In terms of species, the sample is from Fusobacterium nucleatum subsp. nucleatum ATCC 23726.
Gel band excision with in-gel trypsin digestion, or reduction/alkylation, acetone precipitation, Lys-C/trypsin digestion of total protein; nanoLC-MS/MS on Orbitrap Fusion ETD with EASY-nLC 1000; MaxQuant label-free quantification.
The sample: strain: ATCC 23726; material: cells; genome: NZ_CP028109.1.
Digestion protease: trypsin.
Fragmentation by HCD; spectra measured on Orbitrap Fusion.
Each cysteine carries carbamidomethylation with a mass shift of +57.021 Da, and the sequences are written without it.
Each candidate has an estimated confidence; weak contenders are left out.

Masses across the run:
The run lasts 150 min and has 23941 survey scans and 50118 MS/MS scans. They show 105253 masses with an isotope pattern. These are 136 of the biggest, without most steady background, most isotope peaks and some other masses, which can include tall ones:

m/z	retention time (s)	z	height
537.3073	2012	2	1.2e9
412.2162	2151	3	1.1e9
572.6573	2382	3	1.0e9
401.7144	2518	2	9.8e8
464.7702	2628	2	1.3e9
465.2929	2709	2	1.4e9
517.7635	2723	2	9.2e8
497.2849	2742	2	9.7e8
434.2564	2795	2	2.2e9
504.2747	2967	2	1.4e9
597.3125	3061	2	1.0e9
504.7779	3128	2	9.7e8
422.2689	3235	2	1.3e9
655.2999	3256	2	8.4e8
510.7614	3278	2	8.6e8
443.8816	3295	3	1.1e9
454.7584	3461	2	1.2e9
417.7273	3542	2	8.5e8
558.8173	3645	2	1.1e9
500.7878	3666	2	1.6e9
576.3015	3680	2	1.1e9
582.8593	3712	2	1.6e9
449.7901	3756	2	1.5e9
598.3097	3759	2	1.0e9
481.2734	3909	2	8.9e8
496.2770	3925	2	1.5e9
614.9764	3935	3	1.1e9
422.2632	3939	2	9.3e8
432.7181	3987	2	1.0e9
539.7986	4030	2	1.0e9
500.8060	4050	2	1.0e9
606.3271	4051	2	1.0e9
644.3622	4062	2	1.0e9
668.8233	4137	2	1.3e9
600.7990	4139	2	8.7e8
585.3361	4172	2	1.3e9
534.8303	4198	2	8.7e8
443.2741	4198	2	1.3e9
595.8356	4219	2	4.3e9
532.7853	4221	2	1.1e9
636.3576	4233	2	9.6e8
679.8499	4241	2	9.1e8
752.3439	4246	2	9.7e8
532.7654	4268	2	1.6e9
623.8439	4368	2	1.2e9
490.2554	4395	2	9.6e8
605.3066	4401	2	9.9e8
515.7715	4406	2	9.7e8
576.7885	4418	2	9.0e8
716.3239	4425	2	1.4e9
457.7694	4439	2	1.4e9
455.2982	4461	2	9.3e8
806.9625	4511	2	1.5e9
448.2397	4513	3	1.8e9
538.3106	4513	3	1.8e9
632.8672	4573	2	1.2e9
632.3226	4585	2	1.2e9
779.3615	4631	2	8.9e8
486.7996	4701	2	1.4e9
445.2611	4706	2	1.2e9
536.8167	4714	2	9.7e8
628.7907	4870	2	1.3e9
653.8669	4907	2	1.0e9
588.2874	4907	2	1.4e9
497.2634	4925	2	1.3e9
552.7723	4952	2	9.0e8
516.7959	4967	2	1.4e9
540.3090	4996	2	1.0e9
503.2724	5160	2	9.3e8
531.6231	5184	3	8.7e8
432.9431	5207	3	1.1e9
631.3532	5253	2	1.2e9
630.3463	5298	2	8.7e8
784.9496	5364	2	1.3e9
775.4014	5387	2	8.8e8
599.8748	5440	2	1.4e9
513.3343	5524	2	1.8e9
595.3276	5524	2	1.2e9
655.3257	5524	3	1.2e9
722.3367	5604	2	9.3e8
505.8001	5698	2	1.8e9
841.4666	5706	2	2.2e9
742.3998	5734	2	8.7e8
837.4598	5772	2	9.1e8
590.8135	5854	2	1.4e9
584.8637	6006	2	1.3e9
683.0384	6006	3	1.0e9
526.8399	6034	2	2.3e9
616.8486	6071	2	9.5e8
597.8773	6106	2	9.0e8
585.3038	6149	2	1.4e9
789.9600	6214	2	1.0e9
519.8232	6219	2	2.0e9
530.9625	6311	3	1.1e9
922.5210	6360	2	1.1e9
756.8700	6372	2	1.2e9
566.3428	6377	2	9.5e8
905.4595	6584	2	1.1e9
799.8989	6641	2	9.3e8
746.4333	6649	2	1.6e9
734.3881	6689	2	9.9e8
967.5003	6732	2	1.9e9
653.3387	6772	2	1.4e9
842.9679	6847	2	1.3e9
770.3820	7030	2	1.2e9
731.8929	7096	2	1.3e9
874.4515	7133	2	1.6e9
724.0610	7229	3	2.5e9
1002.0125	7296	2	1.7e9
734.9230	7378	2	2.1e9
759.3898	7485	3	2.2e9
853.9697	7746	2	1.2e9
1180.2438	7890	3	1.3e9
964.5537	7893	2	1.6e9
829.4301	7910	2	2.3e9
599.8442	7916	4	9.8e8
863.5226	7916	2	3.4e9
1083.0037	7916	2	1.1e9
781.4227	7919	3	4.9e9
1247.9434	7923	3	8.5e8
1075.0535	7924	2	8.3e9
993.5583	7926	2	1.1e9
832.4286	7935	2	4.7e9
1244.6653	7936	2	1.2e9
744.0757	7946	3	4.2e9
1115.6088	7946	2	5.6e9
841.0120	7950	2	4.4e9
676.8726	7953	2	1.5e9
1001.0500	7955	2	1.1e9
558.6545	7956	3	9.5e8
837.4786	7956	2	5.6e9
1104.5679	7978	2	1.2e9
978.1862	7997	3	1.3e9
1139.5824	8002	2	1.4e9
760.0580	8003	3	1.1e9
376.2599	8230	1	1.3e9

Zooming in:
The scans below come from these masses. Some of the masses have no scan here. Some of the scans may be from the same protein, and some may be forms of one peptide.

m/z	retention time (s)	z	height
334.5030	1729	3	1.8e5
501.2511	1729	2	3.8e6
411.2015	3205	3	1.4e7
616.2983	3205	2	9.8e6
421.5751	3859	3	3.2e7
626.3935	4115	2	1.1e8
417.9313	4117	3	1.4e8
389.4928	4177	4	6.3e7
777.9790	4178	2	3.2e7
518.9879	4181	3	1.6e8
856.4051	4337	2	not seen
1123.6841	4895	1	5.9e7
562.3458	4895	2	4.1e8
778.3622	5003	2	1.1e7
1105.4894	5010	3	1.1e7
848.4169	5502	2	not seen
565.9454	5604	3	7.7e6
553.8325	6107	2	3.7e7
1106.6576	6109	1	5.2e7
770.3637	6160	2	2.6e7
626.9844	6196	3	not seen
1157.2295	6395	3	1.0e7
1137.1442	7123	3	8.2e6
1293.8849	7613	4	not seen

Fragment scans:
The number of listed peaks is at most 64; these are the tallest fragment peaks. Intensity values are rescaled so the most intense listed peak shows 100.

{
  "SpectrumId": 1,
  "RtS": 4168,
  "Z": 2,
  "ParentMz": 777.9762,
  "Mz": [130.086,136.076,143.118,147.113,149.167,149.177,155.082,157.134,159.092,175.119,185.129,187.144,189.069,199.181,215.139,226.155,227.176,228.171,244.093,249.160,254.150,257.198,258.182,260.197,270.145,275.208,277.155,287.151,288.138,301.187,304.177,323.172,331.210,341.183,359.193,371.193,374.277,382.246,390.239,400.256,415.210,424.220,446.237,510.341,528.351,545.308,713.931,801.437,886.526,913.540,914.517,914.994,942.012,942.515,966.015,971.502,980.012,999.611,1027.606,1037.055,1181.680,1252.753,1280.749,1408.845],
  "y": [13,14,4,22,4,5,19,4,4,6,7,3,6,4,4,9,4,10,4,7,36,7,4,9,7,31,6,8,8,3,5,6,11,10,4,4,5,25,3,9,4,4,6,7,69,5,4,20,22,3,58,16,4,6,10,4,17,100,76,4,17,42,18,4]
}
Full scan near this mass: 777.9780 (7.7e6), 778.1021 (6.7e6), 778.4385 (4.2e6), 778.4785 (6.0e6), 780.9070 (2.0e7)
Matches: {"FRQLAGAGLIPGVKK": "99%"}
Source protein: Small ribosomal subunit protein uS14 (rpsN, D5RFB6)
Fragment matches: 999.611 [a10], 1027.606 [b10], 528.351 [y5], 914.517 [b9], 1252.753 [a13], 254.150 [internal PGV], 275.208 [y2], 382.246 [internal PGVK], 886.526 [a9], 147.113 [y1], 801.437 [b8], 155.082 [internal PG], 1280.749 [b13], 1181.680 [b12], 130.086 [y1-NH3], 228.171 [internal VK], 287.151 [b2-NH3], 185.129 [internal LA], 257.198 [y2-H2O], 304.177 [b2], 374.277 [y3], 1408.845 [b14], 227.176 [internal LI], 258.182 [y2-NH3], 415.210 [b3-NH3], 157.134 [internal LA-CO], 199.181 [internal LI-CO]

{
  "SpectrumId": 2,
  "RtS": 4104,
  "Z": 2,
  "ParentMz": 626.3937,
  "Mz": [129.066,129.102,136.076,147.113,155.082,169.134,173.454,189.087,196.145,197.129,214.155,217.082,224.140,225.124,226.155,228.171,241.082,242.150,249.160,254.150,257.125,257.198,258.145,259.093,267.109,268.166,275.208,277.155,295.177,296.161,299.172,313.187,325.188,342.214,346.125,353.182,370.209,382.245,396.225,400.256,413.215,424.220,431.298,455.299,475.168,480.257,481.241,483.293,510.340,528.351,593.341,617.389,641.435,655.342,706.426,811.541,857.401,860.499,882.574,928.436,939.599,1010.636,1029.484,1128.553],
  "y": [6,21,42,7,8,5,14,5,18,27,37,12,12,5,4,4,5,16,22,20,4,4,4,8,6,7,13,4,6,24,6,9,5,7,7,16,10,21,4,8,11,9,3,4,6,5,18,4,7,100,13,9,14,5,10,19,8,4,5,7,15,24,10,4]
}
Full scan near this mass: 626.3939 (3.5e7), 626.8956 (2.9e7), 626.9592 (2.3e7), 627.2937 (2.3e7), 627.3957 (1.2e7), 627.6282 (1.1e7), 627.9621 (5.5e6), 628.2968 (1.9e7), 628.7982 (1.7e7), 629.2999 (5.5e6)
Against scan 1, this peptide measures about 303.16 Da lighter. The peaks in common include scan 1's y1, y2 and y5.
Matches: {"QLAGAGLIPGVKK": "99%"}
Source protein: Small ribosomal subunit protein uS14 (rpsN, D5RFB6)
Fragment matches: 528.351 [y5], 214.155 [a2], 296.161 [b3-NH3], 1010.636 [y11], 382.245 [internal PGVK], 129.102 [y1-H2O], 254.150 [internal PGV], 811.541 [y8], 481.241 [b6-NH3], 353.182 [b4-NH3], 242.150 [b2], 939.599 [y10], 641.435 [y6], 275.208 [y2], 593.341 [b7-H2O], 224.140 [b2-H2O], 370.209 [b4], 706.426 [b8-H2O], 313.187 [b3], 424.220 [b5-NH3], 617.389 [precursor-H2O²⁺], 155.082 [internal PG], 268.166 [internal IPG], 147.113 [y1], 342.214 [a4], 299.172 [internal GAGL], 129.066 [internal AG], 295.177 [b3-H2O], 882.574 [y9], 480.257 [b6-H2O], 225.124 [b2-NH3], 257.198 [y2-H2O], 860.499 [b10-H2O], 228.171 [internal VK], 257.125 [internal AGAG], 431.298 [y4]

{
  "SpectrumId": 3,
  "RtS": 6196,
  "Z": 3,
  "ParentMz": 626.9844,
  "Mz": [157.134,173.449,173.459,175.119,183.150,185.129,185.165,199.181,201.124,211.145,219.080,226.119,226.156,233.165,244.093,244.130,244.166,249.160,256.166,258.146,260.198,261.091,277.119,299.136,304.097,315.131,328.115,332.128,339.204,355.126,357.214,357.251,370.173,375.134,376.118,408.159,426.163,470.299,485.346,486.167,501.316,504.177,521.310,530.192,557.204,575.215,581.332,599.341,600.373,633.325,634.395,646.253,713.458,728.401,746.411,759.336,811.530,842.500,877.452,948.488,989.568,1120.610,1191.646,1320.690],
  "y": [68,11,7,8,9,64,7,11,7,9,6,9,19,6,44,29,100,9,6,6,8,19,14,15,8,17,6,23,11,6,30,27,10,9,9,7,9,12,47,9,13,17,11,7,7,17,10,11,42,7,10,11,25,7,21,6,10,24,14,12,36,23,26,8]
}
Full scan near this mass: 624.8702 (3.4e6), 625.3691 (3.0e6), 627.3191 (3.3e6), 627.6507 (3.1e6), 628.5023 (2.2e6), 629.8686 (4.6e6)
Matches: {"IAAGDMEAMFELN(deam)KLPK": "98%"}
Source protein: Small ribosomal subunit protein uS14 (rpsN, D5RFB6)
Fragment matches: 244.166 [y2], 157.134 [a2], 185.129 [b2], 485.346 [y4], 244.093 [internal AGD], 600.373 [y5], 989.568 [y8], 357.214 [internal LN(deam)K], 244.130 [internal N(deam)K], 357.251 [y3], 1191.646 [y10], 713.458 [y6], 842.500 [y7], 1120.610 [y9], 332.128 [internal MEA], 226.156 [y2-H2O], 261.091 [internal ME], 315.131 [internal AAGD], 277.119 [internal FE], 470.299 [internal LN(deam)KL], 211.145 [internal LP], 183.150 [internal LP-CO], 376.118 [internal DME], 375.134 [internal AGDM], 1320.690 [y11], 304.097 [internal GDM], 408.159 [internal MFE], 256.166 [b3], 759.336 [b8]

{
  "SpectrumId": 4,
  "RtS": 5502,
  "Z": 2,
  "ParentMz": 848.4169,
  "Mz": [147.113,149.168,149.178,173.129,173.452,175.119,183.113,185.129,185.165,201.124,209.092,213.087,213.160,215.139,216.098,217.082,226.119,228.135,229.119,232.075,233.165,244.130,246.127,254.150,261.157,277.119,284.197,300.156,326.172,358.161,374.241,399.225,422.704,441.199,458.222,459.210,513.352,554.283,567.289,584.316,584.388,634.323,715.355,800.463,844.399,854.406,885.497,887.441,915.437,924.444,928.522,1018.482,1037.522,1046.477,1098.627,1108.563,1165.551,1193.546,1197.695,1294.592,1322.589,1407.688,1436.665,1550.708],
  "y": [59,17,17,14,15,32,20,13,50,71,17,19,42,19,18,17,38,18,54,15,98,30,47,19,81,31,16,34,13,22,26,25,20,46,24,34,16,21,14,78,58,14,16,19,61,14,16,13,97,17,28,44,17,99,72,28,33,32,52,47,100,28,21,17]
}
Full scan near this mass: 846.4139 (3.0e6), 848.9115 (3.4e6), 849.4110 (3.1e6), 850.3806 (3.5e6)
Matches: {"RIAAGDMEAMFELNK": "99%"}
Source protein: Small ribosomal subunit protein uS14 (rpsN, D5RFB6)
Fragment matches: 1322.589 [b12], 1046.477 [b10], 915.437 [b9], 261.157 [y2], 584.316 [b6], 844.399 [b8], 147.113 [y1], 1294.592 [a12], 1018.482 [a10], 1165.551 [a11], 1193.546 [b11], 244.130 [y2-NH3], 374.241 [y3], 458.222 [b9²⁺], 422.704 [b8²⁺], 715.355 [b7], 567.289 [b6-NH3], 887.441 [a9]

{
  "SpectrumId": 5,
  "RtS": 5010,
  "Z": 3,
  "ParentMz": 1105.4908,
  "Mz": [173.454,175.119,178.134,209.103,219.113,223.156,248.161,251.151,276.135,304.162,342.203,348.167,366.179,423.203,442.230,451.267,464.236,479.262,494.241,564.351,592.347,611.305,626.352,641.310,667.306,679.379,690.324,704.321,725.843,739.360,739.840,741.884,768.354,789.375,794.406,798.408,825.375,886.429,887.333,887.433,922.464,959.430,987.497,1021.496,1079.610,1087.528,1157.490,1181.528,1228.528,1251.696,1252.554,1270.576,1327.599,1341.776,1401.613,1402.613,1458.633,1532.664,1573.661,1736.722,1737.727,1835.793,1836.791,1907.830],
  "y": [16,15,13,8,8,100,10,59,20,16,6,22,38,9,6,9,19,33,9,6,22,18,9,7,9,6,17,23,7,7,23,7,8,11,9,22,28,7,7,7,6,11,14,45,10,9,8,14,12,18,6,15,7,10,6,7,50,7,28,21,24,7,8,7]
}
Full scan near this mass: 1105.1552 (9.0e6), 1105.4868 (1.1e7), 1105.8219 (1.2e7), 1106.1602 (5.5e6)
Matches: unidentified
Seems to contain ions of: HIDLLSDQTSCHAVYDGGYCPVGTSFEER/3 at m/z 1105.16, with 175.119 [y1], 251.151 [b2], 304.162 [y2], 366.179 [b3], 479.262 [b4], 592.347 [b5], 667.306 [y5], 679.379 [b6], 768.354 [y6], 794.406 [b7], 825.375 [y7], 922.464 [b8], 1021.496 [y9], 1181.528 [y10], 1270.576 [b11], 1401.613 [y12], 1458.633 [y13], 1573.661 [y14], 1736.722 [y15], 1835.793 [y16]

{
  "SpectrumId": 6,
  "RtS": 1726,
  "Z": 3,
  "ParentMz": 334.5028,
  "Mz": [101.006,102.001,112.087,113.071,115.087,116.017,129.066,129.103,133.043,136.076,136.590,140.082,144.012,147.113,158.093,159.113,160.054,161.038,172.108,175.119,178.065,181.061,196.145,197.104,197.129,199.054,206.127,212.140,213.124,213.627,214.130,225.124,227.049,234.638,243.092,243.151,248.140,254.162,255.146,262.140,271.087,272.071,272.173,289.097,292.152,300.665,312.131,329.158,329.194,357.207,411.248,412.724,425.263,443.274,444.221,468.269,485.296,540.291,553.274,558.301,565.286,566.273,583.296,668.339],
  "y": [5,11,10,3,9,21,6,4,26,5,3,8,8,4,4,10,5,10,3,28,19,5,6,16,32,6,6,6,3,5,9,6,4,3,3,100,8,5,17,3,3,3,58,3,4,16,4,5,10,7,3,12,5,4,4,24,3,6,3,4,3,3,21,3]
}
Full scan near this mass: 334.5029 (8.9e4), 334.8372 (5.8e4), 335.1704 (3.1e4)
Matches: {"CQLDGRPR": "99%"}
Source protein: Small ribosomal subunit protein uS14 (rpsN, D5RFB6)
Fragment matches: 243.151 [y4²⁺], 272.173 [y2], 175.119 [y1], 133.043 [a1], 468.269 [y4-NH3], 583.296 [y5-NH3], 255.146 [y2-NH3], 300.665 [y5²⁺], 412.724 [y7-NH3²⁺], 112.087 [immonium R-NH3], 214.130 [internal GR], 357.207 [y6²⁺], 206.127 [y3-NH3²⁺], 329.158 [internal DGR], 254.162 [y2-H2O], 158.093 [y1-NH3], 292.152 [y5-NH3²⁺], 485.296 [y4], 271.087 [b2-H2O], 411.248 [y3-NH3], 136.590 [y2²⁺], 234.638 [y4-NH3²⁺], 289.097 [b2], 272.071 [b2-NH3]

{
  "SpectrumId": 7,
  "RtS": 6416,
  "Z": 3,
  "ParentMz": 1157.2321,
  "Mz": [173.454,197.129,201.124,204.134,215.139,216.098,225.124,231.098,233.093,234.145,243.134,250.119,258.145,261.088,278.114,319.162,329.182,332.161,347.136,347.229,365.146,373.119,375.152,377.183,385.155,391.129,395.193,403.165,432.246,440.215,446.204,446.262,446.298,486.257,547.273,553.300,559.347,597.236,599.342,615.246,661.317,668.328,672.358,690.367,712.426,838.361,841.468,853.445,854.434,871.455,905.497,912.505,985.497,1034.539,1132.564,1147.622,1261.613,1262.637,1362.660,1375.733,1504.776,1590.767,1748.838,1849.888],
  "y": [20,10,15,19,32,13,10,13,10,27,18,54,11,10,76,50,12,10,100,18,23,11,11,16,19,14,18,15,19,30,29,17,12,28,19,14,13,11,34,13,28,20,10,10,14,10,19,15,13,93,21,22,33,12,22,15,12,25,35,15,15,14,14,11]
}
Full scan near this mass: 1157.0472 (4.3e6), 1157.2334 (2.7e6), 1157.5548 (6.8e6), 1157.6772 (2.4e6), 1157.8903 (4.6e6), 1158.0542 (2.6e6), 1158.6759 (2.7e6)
Matches: not identified
Seems to contain ions of: ELCTELTNLYNNNNASLELDLESKEDVISK/3 at m/z 1156.90, with 234.145 [y2], 243.134 [b2], 347.229 [y3], 403.165 [b3], 446.298 [y4], 690.367 [y6], 905.497 [y8], 1034.539 [y9], 1147.622 [y10], 1375.733 [y12], 1504.776 [y13]

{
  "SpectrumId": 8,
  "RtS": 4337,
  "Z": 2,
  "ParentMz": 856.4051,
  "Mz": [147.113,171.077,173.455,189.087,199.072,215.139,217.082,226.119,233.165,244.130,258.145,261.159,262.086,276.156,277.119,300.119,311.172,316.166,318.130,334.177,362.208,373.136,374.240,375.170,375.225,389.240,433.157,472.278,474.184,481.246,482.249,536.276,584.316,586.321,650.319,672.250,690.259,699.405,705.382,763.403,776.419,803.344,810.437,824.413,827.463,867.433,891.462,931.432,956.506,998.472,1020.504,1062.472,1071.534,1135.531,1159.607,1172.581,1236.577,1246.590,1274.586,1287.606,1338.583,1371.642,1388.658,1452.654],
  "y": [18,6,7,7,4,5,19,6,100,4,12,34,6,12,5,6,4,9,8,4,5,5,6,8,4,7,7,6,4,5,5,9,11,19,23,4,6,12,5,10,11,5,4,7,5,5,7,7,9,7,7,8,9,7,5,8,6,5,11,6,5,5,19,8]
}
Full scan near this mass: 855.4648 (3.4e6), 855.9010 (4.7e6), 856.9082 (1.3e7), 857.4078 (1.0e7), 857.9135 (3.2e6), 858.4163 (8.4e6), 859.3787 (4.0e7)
Compared with scan 4, the neutral mass is about 15.98 Da heavier. The peaks in common include that scan's b6, y1, y2 and y3. Moved by the same mass: scan 4's b9 to 931.432, b10 to 1062.472, b12 to 1338.583.
Matches: {"RIAAGDM(ox)EAMFELNK": "85%"}
Source protein: Small ribosomal subunit protein uS14 (rpsN, D5RFB6)
Fragment matches: 261.159 [y2], 147.113 [y1], 1274.586 [b12-CH4SO], 584.316 [b6], 1062.472 [b10], 824.413 [precursor-CH4SO²⁺], 931.432 [b9], 998.472 [b10-CH4SO], 374.240 [y3], 867.433 [b9-CH4SO], 1338.583 [b12], 244.130 [y2-NH3]
Further peaks fit a co-eluting peptide: FITDTDEQINM(ox)IEK/2 at m/z 856.91, with 276.156 [y2], 362.208 [b3], 389.240 [y3], 536.276 [y4], 650.319 [y5], 763.403 [y6], 891.462 [y7], 1020.504 [y8], 1135.531 [y9], 1236.577 [y10], 1452.654 [y12]

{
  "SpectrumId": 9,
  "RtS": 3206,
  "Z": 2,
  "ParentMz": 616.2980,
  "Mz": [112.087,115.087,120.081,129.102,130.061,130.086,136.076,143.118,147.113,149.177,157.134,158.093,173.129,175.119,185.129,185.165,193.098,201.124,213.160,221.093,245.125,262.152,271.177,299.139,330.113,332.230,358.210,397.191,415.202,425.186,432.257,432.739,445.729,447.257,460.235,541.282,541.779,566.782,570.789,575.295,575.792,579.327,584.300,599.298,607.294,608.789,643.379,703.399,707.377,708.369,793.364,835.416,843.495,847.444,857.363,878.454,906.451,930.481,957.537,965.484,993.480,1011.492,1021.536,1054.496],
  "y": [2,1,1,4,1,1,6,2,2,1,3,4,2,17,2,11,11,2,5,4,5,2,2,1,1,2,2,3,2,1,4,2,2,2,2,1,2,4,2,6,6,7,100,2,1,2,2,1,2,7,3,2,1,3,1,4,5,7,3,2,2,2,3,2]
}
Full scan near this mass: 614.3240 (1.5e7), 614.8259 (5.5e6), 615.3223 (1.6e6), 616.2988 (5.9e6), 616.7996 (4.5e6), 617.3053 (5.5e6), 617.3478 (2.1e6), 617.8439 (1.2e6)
Matches: {"GYM(ox)REFGISR": "99%"}
Source protein: Small ribosomal subunit protein uS14 (rpsN, D5RFB6)
Fragment matches: 584.300 [precursor-CH4SO²⁺], 175.119 [y1], 193.098 [a2], 579.327 [y5], 708.369 [y6], 136.076 [immonium Y], 245.125 [y2-NH3], 906.451 [b8-CH4SO], 158.093 [y1-NH3], 432.257 [y4], 221.093 [b2], 847.444 [y7-NH3], 793.364 [b7-CH4SO], 358.210 [y3-NH3], 112.087 [immonium R-NH3], 262.152 [y2], 432.739 [y7²⁺], 460.235 [b4-CH4SO], 993.480 [b9-CH4SO], 607.294 [precursor-H2O²⁺], 120.081 [immonium F], 857.363 [b7]

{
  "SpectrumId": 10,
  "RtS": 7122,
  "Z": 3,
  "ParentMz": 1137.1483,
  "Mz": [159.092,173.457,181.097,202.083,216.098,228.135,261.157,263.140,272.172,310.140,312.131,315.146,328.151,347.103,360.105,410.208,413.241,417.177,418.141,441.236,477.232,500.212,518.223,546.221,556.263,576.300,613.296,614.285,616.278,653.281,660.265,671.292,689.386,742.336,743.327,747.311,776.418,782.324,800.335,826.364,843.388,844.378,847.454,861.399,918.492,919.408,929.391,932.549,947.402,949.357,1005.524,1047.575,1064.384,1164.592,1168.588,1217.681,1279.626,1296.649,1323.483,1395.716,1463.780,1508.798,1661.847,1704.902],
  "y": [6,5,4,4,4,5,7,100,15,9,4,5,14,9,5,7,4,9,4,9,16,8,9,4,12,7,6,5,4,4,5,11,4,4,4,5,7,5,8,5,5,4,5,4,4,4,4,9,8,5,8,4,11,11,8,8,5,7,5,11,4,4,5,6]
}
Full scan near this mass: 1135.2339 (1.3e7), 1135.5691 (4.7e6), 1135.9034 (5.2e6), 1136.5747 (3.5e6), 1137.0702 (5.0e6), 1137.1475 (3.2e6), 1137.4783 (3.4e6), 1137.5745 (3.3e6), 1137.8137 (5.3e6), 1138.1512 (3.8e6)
Matches: not identified

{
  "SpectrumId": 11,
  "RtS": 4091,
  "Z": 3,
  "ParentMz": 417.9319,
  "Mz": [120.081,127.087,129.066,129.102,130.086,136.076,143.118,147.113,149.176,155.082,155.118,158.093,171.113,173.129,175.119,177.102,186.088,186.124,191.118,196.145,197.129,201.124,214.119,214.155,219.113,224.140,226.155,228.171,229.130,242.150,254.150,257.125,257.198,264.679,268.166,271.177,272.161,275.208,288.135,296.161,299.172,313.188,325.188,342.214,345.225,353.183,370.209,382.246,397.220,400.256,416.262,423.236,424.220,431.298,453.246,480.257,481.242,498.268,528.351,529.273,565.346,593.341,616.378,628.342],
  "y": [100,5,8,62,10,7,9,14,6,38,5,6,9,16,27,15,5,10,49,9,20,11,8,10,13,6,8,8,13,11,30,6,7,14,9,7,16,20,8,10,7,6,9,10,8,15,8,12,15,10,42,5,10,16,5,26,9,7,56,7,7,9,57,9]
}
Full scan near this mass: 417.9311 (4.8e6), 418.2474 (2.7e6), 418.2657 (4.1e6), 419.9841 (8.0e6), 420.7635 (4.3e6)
The same neutral mass as scan 2, in a different charge state and at about the same time. Shared peaks include scan 2's b2, b3, b4, y1, y2, y4 and y5.
Matches: {"QLAGAGLIPGVKK": "99%"}
Source protein: Small ribosomal subunit protein uS14 (rpsN, D5RFB6)
Fragment matches: 129.102 [y1-H2O], 528.351 [y5], 254.150 [internal PGV], 480.257 [b6-H2O], 275.208 [y2], 431.298 [y4], 353.183 [b4-NH3], 147.113 [y1], 264.679 [y5²⁺], 382.246 [internal PGVK], 242.150 [b2], 424.220 [b5-NH3], 214.155 [a2], 130.086 [y1-NH3], 296.161 [b3-NH3], 342.214 [a4], 593.341 [b7-H2O], 481.242 [b6-NH3], 268.166 [internal IPG], 370.209 [b4], 299.172 [internal GAGL], 498.268 [b6], 257.198 [y2-H2O], 257.125 [internal AGAG], 224.140 [b2-H2O], 313.188 [b3], 186.088 [internal GAG], 423.236 [b5-H2O]

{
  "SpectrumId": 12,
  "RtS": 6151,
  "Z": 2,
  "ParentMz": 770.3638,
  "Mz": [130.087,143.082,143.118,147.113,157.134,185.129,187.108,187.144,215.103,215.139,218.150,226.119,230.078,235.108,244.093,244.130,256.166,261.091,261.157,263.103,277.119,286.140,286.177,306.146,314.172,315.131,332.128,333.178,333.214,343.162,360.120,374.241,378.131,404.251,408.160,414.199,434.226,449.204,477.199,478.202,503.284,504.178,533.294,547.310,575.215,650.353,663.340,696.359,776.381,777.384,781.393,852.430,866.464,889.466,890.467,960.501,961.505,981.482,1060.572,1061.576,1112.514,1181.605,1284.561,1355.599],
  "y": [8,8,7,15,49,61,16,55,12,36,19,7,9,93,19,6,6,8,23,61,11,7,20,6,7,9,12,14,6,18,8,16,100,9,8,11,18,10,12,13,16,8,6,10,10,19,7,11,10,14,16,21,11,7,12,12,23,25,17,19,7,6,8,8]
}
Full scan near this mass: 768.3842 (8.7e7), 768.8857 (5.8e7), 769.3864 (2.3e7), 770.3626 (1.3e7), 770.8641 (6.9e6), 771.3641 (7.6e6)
Relative to scan 4, this peptide measures about 156.11 Da lighter. The peaks in common include that scan's y1, y2 and y3.
Matches: {"IAAGDMEAMFELNK": "99%"}
Source protein: Small ribosomal subunit protein uS14 (rpsN, D5RFB6)
Fragment matches: 185.129 [b2], 157.134 [a2], 981.482 [y8], 261.157 [y2], 852.430 [y7], 244.093 [internal AGD], 650.353 [y5], 781.393 [y6], 503.284 [y4], 374.241 [y3], 147.113 [y1], 332.128 [internal MEA], 315.131 [internal AAGD], 408.160 [internal MFE], 1284.561 [y11], 130.087 [y1-NH3], 1355.599 [y12], 1112.514 [y9], 256.166 [b3], 244.130 [y2-NH3]

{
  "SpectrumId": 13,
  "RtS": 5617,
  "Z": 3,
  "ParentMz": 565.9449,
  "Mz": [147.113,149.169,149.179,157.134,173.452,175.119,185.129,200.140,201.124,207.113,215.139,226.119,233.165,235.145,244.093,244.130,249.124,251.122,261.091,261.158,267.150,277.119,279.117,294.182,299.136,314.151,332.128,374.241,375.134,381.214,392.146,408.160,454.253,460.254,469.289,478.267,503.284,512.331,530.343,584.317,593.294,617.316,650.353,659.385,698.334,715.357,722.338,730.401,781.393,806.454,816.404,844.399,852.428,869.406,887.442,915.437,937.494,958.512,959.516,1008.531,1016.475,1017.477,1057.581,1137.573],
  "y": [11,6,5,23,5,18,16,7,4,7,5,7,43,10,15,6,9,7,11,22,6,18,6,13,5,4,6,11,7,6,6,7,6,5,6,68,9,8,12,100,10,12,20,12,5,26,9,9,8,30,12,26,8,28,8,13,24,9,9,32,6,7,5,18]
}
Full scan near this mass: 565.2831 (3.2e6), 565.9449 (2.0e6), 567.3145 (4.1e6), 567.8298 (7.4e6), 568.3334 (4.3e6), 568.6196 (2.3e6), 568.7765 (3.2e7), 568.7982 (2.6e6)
The same neutral mass as scan 4, in a different charge state, but 2 min later. Shared peaks include scan 4's b6, b7, b8, b9, y1, y2 and y3.
Matches: {"RIAAGDMEAMFELNK": "99%"}
Source protein: Small ribosomal subunit protein uS14 (rpsN, D5RFB6)
Fragment matches: 584.317 [b6], 844.399 [b8], 715.357 [b7], 261.158 [y2], 650.353 [y5], 244.093 [internal AGD], 915.437 [b9], 816.404 [a8], 147.113 [y1], 374.241 [y3], 503.284 [y4], 852.428 [y7], 781.393 [y6], 887.442 [a9], 408.160 [internal MFE], 375.134 [internal AGDM], 332.128 [internal MEA], 244.130 [y2-NH3], 469.289 [b5], 698.334 [b7-NH3]

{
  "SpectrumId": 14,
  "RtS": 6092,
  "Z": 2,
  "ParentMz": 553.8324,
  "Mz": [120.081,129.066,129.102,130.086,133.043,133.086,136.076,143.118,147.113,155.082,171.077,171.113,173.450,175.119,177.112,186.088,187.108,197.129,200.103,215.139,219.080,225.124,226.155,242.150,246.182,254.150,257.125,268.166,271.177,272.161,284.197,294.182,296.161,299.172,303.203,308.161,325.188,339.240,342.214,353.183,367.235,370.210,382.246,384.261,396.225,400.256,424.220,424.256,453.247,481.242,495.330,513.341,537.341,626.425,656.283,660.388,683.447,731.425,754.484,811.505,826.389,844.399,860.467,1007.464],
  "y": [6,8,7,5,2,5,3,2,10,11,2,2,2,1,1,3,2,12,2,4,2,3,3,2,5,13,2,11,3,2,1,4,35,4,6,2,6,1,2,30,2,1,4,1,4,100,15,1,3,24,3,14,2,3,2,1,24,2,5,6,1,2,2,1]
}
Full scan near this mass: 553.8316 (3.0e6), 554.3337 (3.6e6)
Matches: {"(pyro)-QLAGAGLIPGVK": "99%"}
Source protein: Small ribosomal subunit protein uS14 (rpsN, D5RFB6)
Fragment matches: 400.256 [y4], 296.161 [b3], 353.183 [b4], 481.242 [b6], 683.447 [y7], 424.220 [b5], 513.341 [y5], 254.150 [internal PGV], 197.129 [a2], 155.082 [internal PG], 268.166 [a3], 147.113 [y1], 129.066 [internal AG], 129.102 [y1-H2O], 303.203 [y3], 811.505 [y9], 325.188 [a4], 246.182 [y2], 130.086 [y1-NH3], 754.484 [y8], 396.225 [a5], 299.172 [internal GAGL], 382.246 [y4-H2O], 626.425 [y6], 225.124 [b2], 453.247 [a6], 186.088 [internal GAG], 242.150 [internal LAG], 143.118 [internal GL-CO], 257.125 [internal AGAG], 171.113 [internal GL], 367.235 [internal IPGV], 200.103 [internal AGA], 284.197 [internal GLI]

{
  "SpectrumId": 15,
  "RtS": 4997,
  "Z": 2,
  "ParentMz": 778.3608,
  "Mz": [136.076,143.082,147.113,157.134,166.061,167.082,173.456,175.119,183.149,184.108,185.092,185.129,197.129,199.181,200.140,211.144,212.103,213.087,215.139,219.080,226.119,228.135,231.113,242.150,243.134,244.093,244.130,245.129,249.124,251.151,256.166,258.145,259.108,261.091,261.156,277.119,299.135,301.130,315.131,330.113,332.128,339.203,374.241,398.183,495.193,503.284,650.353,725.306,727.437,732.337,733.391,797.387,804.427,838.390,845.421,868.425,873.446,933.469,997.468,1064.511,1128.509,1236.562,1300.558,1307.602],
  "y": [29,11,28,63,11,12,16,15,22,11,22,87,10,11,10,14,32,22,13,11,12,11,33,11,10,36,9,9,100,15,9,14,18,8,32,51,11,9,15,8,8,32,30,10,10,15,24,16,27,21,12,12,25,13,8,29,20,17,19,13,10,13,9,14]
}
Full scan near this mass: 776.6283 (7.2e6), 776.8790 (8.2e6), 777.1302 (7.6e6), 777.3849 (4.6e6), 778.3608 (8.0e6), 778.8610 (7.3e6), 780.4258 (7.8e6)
Relative to scan 12, this peptide measures about 15.99 Da heavier. The peaks in common include that scan's b2, b3, y1, y2, y3, y4 and y5. Moved by the same mass: scan 12's y6 to 797.387, y7 to 868.425, y8 to 997.468, y9 to 1128.509, y11 to 1300.558.
Matches: {"IAAGDMEAM(ox)FELNK": "99%"}
Source protein: Small ribosomal subunit protein uS14 (rpsN, D5RFB6)
Fragment matches: 185.129 [b2], 157.134 [a2], 244.093 [internal AGD], 261.156 [y2], 374.241 [y3], 868.425 [y7], 147.113 [y1], 804.427 [y7-CH4SO], 650.353 [y5], 997.468 [y8], 933.469 [y8-CH4SO], 315.131 [internal AAGD], 503.284 [y4], 1307.602 [y12-CH4SO], 1236.562 [y11-CH4SO], 1064.511 [y9-CH4SO], 797.387 [y6], 733.391 [y6-CH4SO], 495.193 [internal EAM(ox)F], 1128.509 [y9], 244.130 [y2-NH3], 256.166 [b3], 1300.558 [y11], 332.128 [internal MEA]

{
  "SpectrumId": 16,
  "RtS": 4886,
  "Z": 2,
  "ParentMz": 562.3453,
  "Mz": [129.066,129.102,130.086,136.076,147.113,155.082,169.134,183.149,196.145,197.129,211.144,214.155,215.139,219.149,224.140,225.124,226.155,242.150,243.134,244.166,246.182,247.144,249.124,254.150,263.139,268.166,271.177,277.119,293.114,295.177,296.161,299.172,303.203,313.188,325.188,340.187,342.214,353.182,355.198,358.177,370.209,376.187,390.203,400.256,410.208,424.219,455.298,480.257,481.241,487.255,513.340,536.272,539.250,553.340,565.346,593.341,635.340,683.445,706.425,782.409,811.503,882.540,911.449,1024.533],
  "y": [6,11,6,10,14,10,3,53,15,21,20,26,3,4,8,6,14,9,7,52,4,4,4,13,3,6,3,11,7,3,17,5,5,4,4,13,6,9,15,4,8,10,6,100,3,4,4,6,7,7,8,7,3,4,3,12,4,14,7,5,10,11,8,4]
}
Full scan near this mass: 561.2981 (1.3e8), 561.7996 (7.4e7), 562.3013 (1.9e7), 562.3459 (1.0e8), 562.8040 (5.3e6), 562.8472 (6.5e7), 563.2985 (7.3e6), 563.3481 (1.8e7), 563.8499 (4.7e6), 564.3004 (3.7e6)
Relative to scan 14, the neutral mass is about 17.03 Da heavier. Shared peaks include that scan's y1, y2, y3, y4, y5, y7 and y9. Shifted by that mass: scan 14's b2 to 242.150, b3 to 313.188, b4 to 370.209.
Matches: {"QLAGAGLIPGVK": "99%"}
Source protein: Small ribosomal subunit protein uS14 (rpsN, D5RFB6)
Fragment matches: 400.256 [y4], 183.149 [internal IP-CO], 214.155 [a2], 211.144 [internal IP], 296.161 [b3-NH3], 147.113 [y1], 683.445 [y7], 254.150 [internal PGV], 593.341 [b7-H2O], 129.102 [y1-H2O], 882.540 [y10], 155.082 [internal PG], 811.503 [y9], 353.182 [b4-NH3], 242.150 [b2], 224.140 [b2-H2O], 513.340 [y5], 370.209 [b4], 706.425 [b8-H2O], 481.241 [b6-NH3], 129.066 [internal AG], 480.257 [b6-H2O], 130.086 [y1-NH3], 342.214 [a4], 268.166 [internal IPG], 225.124 [b2-NH3], 303.203 [y3], 299.172 [internal GAGL], 246.182 [y2], 553.340 [precursor-H2O²⁺], 313.188 [b3], 424.219 [b5-NH3], 295.177 [b3-H2O]

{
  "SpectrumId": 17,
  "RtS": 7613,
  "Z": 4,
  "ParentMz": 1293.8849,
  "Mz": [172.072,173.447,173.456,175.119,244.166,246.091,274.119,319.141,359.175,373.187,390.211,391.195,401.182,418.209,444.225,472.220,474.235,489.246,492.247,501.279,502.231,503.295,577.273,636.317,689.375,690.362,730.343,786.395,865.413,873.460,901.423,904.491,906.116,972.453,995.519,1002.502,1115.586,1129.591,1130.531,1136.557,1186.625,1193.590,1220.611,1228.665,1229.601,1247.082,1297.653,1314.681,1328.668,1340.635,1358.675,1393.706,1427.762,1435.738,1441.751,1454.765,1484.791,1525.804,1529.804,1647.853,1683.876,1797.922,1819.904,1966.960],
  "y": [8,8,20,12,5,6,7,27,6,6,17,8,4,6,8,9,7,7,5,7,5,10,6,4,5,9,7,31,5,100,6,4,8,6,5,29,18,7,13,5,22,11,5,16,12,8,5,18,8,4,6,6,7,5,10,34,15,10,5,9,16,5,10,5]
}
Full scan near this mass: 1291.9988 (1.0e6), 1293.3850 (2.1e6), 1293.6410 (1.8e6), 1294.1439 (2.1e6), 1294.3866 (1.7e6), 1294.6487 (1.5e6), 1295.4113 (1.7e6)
Matches: no confident match

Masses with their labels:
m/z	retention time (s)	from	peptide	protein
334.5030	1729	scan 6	CQLDGRPR	rpsN
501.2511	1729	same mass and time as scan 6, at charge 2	CQLDGRPR	rpsN
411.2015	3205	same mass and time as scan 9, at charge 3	GYM(ox)REFGISR	rpsN
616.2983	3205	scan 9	GYM(ox)REFGISR	rpsN
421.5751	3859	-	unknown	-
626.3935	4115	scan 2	QLAGAGLIPGVKK	rpsN
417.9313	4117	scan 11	QLAGAGLIPGVKK	rpsN
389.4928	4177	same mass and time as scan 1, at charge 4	FRQLAGAGLIPGVKK	rpsN
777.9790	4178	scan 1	FRQLAGAGLIPGVKK	rpsN
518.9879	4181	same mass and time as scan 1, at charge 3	FRQLAGAGLIPGVKK	rpsN
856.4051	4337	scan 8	RIAAGDM(ox)EAMFELNK	rpsN
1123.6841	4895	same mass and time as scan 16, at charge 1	QLAGAGLIPGVK	rpsN
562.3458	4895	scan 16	QLAGAGLIPGVK	rpsN
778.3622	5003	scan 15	IAAGDMEAM(ox)FELNK	rpsN
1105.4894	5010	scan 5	unknown	-
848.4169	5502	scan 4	RIAAGDMEAMFELNK	rpsN
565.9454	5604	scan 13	RIAAGDMEAMFELNK	rpsN
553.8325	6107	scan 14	(pyro)-QLAGAGLIPGVK	rpsN
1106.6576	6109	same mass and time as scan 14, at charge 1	(pyro)-QLAGAGLIPGVK	rpsN
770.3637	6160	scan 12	IAAGDMEAMFELNK	rpsN
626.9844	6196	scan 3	IAAGDMEAMFELN(deam)KLPK	rpsN
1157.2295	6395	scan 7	unknown	-
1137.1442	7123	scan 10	unknown	-
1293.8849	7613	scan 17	unknown	-

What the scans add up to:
- Scans 1, 2, 3, 4, 6, 8, 9, 11, 12, 13, 14, 15 and 16: 8 peptides of Small ribosomal subunit protein uS14 (rpsN, D5RFB6). These scans cover residues 30-47, 58-75 and 78-92 of its 95 residues.